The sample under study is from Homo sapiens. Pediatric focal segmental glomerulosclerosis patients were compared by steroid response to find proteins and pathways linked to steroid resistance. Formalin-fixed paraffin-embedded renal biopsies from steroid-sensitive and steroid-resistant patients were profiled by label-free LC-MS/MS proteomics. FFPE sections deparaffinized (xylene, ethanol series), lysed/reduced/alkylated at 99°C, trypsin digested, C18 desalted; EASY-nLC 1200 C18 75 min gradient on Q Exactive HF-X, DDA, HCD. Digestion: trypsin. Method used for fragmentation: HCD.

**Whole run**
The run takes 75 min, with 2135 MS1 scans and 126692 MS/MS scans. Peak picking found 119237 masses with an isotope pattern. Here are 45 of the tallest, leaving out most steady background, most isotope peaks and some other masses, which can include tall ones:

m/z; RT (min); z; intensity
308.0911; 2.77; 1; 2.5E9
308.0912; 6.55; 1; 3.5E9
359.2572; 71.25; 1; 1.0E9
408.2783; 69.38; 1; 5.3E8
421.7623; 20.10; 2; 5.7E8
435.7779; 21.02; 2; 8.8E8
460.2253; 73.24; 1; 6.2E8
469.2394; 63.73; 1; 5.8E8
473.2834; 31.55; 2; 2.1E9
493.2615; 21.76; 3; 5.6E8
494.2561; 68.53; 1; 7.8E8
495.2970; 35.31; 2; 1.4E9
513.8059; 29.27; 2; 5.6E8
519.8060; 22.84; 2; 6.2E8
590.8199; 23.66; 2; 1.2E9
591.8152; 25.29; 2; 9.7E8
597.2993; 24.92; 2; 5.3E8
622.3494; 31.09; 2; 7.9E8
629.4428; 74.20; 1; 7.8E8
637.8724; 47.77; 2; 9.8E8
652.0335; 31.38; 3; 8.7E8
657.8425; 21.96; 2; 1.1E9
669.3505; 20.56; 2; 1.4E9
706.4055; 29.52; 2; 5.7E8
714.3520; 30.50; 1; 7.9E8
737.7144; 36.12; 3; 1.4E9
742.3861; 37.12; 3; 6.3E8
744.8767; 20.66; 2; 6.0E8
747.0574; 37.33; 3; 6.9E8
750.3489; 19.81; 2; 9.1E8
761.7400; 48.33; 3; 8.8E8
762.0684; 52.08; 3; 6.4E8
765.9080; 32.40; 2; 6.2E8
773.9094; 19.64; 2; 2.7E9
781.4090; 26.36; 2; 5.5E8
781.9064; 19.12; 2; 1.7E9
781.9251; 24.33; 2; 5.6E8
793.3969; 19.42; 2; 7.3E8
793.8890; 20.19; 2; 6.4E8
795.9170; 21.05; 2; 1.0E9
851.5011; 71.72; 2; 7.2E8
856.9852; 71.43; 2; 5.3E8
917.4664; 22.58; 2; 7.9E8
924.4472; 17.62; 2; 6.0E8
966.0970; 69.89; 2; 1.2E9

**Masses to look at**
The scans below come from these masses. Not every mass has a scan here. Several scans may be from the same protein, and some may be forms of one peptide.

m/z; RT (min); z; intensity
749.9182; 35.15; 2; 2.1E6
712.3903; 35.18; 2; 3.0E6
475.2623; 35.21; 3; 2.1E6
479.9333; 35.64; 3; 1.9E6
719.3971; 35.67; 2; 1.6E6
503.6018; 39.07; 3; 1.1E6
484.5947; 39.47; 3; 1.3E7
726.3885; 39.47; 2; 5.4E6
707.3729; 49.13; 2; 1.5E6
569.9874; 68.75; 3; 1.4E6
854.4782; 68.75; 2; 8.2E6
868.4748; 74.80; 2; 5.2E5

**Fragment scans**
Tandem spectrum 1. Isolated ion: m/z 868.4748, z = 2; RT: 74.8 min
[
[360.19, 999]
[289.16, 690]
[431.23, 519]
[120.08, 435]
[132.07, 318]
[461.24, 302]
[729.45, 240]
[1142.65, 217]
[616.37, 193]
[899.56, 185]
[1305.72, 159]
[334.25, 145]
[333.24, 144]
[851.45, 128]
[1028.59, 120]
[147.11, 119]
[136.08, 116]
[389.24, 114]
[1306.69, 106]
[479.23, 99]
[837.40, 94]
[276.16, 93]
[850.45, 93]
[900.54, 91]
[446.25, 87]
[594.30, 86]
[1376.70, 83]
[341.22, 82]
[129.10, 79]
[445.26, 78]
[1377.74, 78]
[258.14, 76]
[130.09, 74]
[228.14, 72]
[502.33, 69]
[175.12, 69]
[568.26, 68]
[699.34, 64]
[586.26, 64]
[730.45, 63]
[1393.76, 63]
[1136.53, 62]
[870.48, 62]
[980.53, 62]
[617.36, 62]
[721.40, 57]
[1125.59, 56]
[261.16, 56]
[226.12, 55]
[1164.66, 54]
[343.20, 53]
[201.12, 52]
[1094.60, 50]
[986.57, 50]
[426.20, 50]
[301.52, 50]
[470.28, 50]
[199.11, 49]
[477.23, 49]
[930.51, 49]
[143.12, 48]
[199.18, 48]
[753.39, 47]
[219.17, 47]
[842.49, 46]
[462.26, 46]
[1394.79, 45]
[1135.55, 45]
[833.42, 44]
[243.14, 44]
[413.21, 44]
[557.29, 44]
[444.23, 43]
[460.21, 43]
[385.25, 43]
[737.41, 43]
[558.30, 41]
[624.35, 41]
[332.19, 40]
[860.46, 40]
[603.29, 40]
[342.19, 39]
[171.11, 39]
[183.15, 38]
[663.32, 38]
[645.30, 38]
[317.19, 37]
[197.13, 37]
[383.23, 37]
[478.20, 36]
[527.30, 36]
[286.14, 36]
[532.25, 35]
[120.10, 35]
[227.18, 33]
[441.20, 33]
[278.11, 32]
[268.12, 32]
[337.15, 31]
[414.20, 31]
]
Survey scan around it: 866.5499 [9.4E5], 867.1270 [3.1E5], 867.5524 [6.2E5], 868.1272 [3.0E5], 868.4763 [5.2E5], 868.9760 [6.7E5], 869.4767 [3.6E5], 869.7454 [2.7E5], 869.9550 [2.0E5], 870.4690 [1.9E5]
First choice: (fo)-LFAAYNEGIINLLEK 90%
From: Phosphatidylinositol-binding clathrin assembly protein (PICALM, Q13492)
Explained peaks: imm(F) (120.08), y1-H2O (129.10), y1-NH3 (130.09), imm(Y) (136.08), int. GI-CO (143.12), y1 (147.11), int. GI (171.11), int. II-CO (199.18), int. II (227.18), int. IN (228.14), int. LE (243.14), y2-H2O (258.14), a2 (261.16), y2 (276.16), int. YN (278.11), b2 (289.16), a3 (332.19), int. IIN (341.22), b3-H2O (342.19), b3 (360.19), y3 (389.24), b4 (431.23), int. AYNE (478.20), y4 (502.33), b5 (594.30), y5 (616.37), y6 (729.45), y8 (899.56), y10 (1142.65), y11 (1305.72)

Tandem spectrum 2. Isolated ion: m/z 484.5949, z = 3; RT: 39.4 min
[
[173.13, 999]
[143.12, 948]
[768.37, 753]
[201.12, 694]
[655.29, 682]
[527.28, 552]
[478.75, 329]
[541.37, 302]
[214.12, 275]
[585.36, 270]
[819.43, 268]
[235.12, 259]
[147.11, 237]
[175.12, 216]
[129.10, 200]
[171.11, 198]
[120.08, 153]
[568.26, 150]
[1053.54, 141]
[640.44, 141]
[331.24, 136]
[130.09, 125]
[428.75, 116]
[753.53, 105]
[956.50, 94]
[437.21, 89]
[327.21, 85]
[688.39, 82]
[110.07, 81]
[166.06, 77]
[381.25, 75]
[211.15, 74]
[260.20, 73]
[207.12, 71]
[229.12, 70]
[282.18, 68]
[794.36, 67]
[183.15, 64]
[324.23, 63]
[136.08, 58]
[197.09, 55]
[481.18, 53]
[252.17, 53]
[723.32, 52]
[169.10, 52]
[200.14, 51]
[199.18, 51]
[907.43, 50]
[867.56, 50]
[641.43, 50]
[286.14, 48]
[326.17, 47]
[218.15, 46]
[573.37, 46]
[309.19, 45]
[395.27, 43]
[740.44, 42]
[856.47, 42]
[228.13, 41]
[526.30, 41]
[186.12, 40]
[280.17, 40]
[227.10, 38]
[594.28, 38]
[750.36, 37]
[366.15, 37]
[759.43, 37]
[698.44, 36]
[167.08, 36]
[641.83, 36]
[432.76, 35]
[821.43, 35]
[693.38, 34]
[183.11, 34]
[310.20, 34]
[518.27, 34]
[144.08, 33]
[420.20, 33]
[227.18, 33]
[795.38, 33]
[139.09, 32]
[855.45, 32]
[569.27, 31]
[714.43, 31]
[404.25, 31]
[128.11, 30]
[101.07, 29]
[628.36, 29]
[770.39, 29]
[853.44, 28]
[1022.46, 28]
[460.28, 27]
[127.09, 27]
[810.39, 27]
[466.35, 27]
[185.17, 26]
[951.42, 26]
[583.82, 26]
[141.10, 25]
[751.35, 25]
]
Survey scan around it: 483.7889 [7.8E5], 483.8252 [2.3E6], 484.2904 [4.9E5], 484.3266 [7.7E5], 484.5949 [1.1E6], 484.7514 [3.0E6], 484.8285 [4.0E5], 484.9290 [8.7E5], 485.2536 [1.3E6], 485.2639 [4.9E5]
First choice: AVDIPHMDIEALK 99%
From: Large ribosomal subunit protein uL1 (RPL10A, P62906)
Explained peaks: imm(H) (110.07), y1-H2O (129.10), y1-NH3 (130.09), a2 (143.12), y1 (147.11), b2 (171.11), y2 (260.20), b3 (286.14), int. DIP (326.17), y3 (331.24), y4 (460.28), y8^2 (478.75), y9-H2O^2 (518.27), y9^2 (527.28), y5 (573.37), y10^2 (583.82), y6 (688.39), int. PHMDIE (723.32), y7 (819.43), y8 (956.50), y9 (1053.54)

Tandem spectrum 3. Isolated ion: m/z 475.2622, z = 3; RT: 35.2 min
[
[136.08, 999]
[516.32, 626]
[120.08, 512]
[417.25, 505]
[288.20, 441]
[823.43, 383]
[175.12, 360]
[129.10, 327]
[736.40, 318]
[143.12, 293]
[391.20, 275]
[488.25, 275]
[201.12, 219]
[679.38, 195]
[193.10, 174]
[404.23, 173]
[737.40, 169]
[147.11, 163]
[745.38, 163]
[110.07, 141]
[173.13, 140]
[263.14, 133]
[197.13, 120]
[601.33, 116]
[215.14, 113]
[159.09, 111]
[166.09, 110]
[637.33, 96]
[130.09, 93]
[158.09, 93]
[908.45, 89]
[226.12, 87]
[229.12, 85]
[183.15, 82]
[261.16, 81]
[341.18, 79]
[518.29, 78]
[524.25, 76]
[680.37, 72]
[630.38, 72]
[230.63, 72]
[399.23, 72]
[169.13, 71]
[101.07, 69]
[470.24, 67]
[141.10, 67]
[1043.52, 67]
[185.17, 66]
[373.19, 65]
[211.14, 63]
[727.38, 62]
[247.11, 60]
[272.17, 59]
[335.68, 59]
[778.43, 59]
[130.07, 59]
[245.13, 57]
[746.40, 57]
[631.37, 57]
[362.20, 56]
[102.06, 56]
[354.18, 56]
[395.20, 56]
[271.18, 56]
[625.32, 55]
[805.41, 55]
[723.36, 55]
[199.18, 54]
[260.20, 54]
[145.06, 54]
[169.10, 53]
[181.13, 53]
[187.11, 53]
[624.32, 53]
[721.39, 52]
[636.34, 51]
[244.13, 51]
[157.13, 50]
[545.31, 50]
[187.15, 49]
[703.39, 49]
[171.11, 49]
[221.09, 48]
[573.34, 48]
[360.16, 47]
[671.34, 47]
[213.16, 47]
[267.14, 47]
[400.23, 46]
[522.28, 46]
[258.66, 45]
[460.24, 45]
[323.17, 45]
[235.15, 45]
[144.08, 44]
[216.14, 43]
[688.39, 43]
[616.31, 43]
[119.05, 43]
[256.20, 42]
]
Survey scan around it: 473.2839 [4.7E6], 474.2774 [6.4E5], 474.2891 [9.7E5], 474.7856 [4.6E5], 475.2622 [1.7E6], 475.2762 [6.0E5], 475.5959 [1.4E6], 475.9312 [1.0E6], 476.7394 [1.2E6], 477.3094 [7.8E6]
First choice: KDFPLSGYVELR 99%
From: NADH dehydrogenase [ubiquinone] iron-sulfur protein 3, mitochondrial (NDUFS3, O75489)
Explained peaks: imm(E) (102.06), imm(F) (120.08), imm(Y) (136.08), int. SG (145.06), y1-NH3 (158.09), int. LS-CO (173.13), y1 (175.12), int. PL-CO (183.15), int. GY-CO (193.10), int. LS (201.12), int. PL (211.14), int. GY (221.09), b2-H2O (226.12), int. VE (229.12), b2 (244.13), int. FP (245.13), y4^2 (258.66), y2-NH3 (271.18), y2 (288.20), b6-H2O^2 (335.68), int. DFP (360.16), b3-H2O (373.19), b3 (391.20), y3-H2O (399.23), y3 (417.25), b4-H2O (470.24), b4 (488.25), y4 (516.32), b5 (601.33), b11^2 (625.32), b6-NH3 (671.34), y5 (679.38), b7-H2O (727.38), y6 (736.40), b7 (745.38), y7 (823.43), b8 (908.45)

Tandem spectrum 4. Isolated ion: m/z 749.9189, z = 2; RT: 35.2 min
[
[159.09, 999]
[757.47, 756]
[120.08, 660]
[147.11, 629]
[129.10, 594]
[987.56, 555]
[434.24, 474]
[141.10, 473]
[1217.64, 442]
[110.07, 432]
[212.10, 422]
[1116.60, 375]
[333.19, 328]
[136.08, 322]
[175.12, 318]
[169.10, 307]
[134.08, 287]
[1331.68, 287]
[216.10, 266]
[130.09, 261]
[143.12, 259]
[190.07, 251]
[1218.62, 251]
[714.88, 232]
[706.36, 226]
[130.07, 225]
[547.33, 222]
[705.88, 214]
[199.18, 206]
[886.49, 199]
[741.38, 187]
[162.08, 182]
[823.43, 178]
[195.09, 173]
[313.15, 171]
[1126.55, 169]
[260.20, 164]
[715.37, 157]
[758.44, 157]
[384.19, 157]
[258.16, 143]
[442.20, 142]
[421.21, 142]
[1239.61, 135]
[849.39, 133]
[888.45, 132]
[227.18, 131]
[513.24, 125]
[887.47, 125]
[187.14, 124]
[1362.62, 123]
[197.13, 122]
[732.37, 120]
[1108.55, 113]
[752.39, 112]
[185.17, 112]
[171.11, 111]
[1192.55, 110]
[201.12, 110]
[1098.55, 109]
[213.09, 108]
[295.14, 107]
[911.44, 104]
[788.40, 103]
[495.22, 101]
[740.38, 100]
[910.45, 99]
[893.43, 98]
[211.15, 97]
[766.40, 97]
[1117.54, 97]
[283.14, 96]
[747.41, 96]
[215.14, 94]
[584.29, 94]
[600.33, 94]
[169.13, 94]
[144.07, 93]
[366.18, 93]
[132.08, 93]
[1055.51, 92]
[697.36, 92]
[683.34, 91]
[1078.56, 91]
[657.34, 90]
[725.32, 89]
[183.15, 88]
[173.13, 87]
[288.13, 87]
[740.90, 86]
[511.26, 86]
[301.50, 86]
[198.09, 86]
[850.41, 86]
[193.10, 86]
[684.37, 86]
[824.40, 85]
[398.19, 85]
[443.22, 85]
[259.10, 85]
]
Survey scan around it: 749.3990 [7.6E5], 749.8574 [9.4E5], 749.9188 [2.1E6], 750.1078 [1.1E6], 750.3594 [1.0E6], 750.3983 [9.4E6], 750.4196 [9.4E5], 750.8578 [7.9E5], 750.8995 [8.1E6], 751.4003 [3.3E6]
First choice: unassigned

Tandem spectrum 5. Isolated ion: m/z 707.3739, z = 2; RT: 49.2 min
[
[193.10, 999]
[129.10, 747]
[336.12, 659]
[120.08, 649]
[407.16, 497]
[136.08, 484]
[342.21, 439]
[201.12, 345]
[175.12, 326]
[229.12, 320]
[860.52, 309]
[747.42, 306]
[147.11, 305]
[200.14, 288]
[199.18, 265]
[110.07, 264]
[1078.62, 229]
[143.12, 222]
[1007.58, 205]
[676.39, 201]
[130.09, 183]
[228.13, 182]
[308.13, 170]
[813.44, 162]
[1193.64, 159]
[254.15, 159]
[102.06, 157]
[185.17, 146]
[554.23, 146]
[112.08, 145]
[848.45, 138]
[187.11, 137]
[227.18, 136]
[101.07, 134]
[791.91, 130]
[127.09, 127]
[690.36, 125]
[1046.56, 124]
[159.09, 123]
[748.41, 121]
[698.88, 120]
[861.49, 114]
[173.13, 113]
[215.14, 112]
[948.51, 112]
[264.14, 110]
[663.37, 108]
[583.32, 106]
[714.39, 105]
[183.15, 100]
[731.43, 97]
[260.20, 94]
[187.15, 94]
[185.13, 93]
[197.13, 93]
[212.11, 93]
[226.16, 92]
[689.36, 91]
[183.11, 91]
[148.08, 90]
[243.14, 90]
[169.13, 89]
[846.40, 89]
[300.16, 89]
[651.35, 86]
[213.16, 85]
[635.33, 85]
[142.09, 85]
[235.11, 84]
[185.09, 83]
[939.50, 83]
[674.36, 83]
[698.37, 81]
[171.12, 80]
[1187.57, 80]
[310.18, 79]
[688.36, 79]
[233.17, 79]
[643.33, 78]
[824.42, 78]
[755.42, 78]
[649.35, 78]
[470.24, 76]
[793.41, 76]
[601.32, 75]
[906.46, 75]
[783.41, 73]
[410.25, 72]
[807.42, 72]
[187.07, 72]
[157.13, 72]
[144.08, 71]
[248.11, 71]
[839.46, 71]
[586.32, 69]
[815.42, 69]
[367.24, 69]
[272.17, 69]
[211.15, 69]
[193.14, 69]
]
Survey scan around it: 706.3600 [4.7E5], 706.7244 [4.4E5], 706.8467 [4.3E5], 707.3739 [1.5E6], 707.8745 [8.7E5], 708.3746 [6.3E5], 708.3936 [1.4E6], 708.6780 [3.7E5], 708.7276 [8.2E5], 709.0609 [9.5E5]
First choice: (cam)-YDAFLASESLIK 85%
From: Large ribosomal subunit protein uL1 (RPL10A, P62906)
Explained peaks: imm(E) (102.06), imm(F) (120.08), y1-H2O (129.10), y1-NH3 (130.09), imm(Y) (136.08), y1 (147.11), a1 (193.10), y2 (260.20), a2 (308.13), b2 (336.12), b3 (407.16), b4 (554.23), y6 (676.39), prec-H2O^2 (698.37), y7 (747.42), y8 (860.52), y9 (1007.58), y10 (1078.62), y11 (1193.64)

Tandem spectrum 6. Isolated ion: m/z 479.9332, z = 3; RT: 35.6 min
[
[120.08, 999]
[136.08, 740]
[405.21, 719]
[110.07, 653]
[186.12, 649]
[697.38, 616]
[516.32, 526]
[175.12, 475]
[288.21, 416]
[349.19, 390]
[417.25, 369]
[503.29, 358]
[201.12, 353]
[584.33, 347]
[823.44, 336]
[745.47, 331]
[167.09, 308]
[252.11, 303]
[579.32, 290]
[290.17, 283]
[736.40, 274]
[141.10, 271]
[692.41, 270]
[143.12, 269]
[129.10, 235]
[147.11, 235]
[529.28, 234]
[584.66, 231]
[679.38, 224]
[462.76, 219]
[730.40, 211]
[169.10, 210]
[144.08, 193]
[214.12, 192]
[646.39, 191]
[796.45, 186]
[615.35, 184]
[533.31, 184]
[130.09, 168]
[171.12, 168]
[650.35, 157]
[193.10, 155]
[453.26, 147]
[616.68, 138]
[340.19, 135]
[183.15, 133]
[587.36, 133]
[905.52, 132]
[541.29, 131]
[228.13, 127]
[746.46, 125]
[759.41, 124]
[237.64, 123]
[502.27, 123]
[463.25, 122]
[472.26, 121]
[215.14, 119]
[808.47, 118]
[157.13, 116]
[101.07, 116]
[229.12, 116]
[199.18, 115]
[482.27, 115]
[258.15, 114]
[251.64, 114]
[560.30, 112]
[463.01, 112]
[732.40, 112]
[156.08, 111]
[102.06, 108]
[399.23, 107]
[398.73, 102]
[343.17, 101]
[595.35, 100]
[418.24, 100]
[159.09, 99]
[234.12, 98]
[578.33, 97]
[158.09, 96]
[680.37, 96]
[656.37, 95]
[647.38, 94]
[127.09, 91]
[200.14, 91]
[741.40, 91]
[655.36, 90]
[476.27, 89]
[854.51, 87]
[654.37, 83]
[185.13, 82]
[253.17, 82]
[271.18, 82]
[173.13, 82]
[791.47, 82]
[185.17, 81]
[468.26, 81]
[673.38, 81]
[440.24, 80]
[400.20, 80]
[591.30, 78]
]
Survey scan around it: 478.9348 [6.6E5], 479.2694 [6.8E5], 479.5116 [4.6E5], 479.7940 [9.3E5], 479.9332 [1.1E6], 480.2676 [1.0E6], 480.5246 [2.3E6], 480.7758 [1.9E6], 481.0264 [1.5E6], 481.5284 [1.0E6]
Relative to scan 3, this peptide measures about 14.01 Da heavier. The peaks in common include that scan's y1, y2, y3, y4, y5, y6 and y7. Shifted by that mass: that scan's b2 to 258.15, b3 to 405.21, b4 to 502.27, b5 to 615.35, b7 to 759.41.
First choice: K(me)DFPLSGYVELR 70%; or KD(me)FPLSGYVELR 20%
From: NADH dehydrogenase [ubiquinone] iron-sulfur protein 3, mitochondrial (NDUFS3, O75489)
Explained peaks under the best match: imm(E) (102.06), imm(F) (120.08), imm(Y) (136.08), y1-NH3 (158.09), y1 (175.12), b4^2 (251.64), b2 (258.15), y2-NH3 (271.18), y2 (288.21), y5^2 (340.19), y3-H2O (399.23), b3 (405.21), y3 (417.25), b4 (502.27), y4 (516.32), a5 (587.36), b5 (615.35), y5 (679.38), y6 (736.40), b7-H2O (741.40), b7 (759.41), y7 (823.44)

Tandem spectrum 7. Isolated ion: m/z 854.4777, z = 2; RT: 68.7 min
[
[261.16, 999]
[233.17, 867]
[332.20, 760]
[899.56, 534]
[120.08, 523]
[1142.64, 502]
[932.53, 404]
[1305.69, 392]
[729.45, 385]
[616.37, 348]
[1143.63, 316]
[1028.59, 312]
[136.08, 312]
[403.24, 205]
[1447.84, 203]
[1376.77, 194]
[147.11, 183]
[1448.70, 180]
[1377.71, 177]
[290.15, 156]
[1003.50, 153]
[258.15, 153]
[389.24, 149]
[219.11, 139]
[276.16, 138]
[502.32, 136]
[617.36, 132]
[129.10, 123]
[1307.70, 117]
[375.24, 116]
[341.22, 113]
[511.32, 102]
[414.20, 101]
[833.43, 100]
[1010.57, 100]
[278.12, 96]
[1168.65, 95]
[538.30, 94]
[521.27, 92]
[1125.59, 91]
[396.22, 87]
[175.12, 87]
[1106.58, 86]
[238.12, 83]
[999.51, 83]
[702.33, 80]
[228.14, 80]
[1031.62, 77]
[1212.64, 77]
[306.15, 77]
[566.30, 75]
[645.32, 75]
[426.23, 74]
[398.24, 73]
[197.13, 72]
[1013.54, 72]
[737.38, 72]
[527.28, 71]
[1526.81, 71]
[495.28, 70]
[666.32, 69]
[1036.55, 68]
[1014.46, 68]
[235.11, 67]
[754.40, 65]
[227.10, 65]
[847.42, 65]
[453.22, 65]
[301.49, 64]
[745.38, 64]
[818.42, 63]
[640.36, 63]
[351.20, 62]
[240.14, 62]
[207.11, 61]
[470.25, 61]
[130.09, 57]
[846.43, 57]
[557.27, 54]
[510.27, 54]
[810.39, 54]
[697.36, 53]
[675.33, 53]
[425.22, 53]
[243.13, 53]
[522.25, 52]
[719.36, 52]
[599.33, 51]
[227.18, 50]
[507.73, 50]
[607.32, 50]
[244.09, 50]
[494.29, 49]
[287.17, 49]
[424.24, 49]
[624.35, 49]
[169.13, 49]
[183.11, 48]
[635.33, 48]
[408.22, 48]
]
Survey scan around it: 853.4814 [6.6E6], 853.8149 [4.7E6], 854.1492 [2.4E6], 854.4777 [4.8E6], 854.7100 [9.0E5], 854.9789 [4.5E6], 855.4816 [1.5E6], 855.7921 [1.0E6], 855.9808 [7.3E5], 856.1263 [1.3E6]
Against scan 1, this peptide measures about 27.99 Da lighter. Recurring here: scan 1's y2, y3, y4, y5, y6, y8, y10 and y11. Moved by the same mass: that scan's b2 to 261.16, b3 to 332.20, b4 to 403.24, b5 to 566.30.
First choice: LFAAYNEGIINLLEK 99%
From: Phosphatidylinositol-binding clathrin assembly protein (PICALM, Q13492)
Explained peaks: imm(F) (120.08), y1-H2O (129.10), y1-NH3 (130.09), imm(Y) (136.08), y1 (147.11), int. AY-CO (207.11), int. FA (219.11), int. II (227.18), int. IN (228.14), a2 (233.17), int. AY (235.11), int. LE (243.13), y2-H2O (258.15), b2 (261.16), y2 (276.16), int. FAA (290.15), int. AAY (306.15), b3 (332.20), int. IIN (341.22), a4 (375.24), y3 (389.24), b4 (403.24), int. NEGI (414.20), y4 (502.32), a5 (538.30), b5 (566.30), y5-NH3 (599.33), y5 (616.37), y6 (729.45), y8 (899.56), y9-H2O (1010.57), y9 (1028.59), y10 (1142.64), y11 (1305.69)

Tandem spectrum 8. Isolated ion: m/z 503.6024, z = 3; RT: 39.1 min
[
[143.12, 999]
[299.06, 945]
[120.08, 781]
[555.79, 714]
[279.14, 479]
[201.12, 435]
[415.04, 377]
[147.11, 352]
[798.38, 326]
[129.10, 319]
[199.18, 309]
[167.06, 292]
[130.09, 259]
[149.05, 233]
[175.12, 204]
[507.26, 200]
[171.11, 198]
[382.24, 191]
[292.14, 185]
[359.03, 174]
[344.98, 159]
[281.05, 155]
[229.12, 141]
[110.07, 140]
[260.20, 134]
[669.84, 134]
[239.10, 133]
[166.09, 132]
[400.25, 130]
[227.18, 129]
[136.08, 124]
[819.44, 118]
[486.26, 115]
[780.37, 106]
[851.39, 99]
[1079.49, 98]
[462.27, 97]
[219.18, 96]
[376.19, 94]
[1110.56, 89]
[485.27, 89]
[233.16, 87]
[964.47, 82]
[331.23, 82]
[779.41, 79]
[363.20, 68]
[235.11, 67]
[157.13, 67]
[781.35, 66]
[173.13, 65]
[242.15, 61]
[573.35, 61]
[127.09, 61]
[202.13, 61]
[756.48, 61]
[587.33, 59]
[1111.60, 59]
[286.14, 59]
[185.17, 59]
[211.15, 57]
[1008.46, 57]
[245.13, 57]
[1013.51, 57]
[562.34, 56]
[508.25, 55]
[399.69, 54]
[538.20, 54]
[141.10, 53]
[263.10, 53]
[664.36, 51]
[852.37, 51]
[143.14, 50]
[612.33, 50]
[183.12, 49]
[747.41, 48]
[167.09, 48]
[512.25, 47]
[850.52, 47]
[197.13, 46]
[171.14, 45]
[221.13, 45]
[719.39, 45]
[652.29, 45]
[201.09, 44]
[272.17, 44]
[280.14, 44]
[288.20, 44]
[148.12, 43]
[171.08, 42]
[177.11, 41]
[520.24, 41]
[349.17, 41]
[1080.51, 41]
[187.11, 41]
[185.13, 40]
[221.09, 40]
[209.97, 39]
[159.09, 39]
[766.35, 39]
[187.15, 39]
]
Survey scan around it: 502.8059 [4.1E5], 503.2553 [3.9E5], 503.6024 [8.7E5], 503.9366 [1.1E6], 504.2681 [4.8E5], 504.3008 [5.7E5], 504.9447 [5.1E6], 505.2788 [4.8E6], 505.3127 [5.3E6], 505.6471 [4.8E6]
Relative to scan 2, this peptide measures about 57.02 Da heavier. Shared peaks include that scan's b2, b3, y1, y2, y3, y5 and y7. Shifted by that mass, divided by the ion's charge: scan 2's y8 to 1013.51, y8^2 to 507.26, y9 to 1110.56, y9^2 to 555.79, y10^2 to 612.33.
First choice: AVDIPH(cam)MDIEALK 85%
From: Large ribosomal subunit protein uL1 (RPL10A, P62906)
Explained peaks: imm(H) (110.07), y1-H2O (129.10), y1-NH3 (130.09), a2 (143.12), y1 (147.11), y1 13C (148.12), b2 (171.11), y2 (260.20), b3 (286.14), y3 (331.23), y8^2 (507.26), y9^2 (555.79), y5 (573.35), y10^2 (612.33), y11^2 (669.84), y12^2 (719.39), y7 (819.44), y8 (1013.51), y9 (1110.56)

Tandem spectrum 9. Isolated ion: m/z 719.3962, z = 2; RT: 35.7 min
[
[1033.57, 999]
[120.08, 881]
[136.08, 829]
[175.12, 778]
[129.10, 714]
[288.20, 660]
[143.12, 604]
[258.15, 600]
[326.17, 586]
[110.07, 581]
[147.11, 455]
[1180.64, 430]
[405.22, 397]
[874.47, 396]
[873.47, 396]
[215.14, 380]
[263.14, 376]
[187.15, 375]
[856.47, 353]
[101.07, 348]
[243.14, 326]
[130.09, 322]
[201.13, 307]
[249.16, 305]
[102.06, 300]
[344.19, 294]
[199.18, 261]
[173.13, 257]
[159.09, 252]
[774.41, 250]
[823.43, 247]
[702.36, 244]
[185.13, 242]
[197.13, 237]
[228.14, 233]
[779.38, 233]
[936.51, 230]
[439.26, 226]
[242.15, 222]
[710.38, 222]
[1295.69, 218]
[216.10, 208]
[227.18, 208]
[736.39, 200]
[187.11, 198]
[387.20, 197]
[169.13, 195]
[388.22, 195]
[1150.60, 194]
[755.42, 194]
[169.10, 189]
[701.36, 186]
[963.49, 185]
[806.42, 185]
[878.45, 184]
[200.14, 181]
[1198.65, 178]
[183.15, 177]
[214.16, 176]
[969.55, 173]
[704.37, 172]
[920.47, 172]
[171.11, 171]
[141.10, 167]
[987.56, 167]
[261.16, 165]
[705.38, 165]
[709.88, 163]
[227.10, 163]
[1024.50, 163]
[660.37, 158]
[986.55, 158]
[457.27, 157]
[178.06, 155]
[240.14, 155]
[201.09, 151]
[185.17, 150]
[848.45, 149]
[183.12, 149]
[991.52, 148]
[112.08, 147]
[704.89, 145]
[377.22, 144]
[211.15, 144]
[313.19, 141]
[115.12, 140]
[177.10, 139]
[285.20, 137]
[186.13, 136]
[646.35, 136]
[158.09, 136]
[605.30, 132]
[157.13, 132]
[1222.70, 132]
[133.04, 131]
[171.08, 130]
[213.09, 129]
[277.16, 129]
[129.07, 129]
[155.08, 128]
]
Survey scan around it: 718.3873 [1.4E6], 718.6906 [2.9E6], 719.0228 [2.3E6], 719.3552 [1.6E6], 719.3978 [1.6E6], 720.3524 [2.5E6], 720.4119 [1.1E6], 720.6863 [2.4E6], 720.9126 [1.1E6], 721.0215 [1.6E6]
Compared with scan 3, the neutral mass is about 14.01 Da heavier. Shared peaks include scan 3's y1, y2, y6 and y7. Moved by the same mass: scan 3's b2 to 258.15, b3 to 405.22.
First choice: K(me)DFPLSGYVELR 85%; or KD(me)FPLSGYVELR 5%
From: NADH dehydrogenase [ubiquinone] iron-sulfur protein 3, mitochondrial (NDUFS3, O75489)
Explained peaks under the best match: imm(E) (102.06), a1 (115.12), imm(F) (120.08), imm(Y) (136.08), y1-NH3 (158.09), y1 (175.12), b2-H2O (240.14), b2 (258.15), y2 (288.20), a3 (377.22), b3-H2O (387.20), b3 (405.22), prec-H2O^2 (710.38), y6 (736.39), y7 (823.43), y8 (936.51), y9 (1033.57), b10 (1150.60), y10 (1180.64), y11 (1295.69)

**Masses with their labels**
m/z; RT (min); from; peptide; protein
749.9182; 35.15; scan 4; unassigned; -
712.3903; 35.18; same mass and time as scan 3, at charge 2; KDFPLSGYVELR; NDUFS3
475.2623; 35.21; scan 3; KDFPLSGYVELR; NDUFS3
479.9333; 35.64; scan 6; K(me)DFPLSGYVELR (site uncertain); NDUFS3
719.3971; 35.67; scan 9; K(me)DFPLSGYVELR (site uncertain); NDUFS3
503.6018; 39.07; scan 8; AVDIPH(cam)MDIEALK; RPL10A
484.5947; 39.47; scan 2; AVDIPHMDIEALK; RPL10A
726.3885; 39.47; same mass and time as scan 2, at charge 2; AVDIPHMDIEALK; RPL10A
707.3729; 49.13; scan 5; (cam)-YDAFLASESLIK; RPL10A
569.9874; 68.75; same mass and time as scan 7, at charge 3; LFAAYNEGIINLLEK; PICALM
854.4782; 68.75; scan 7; LFAAYNEGIINLLEK; PICALM
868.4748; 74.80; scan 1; (fo)-LFAAYNEGIINLLEK; PICALM

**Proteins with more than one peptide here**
- Scans 2, 5 and 8: 2 peptides of Large ribosomal subunit protein uL1 (RPL10A, P62906). These scans cover residues 79-91 and 107-118 of its 217 residues.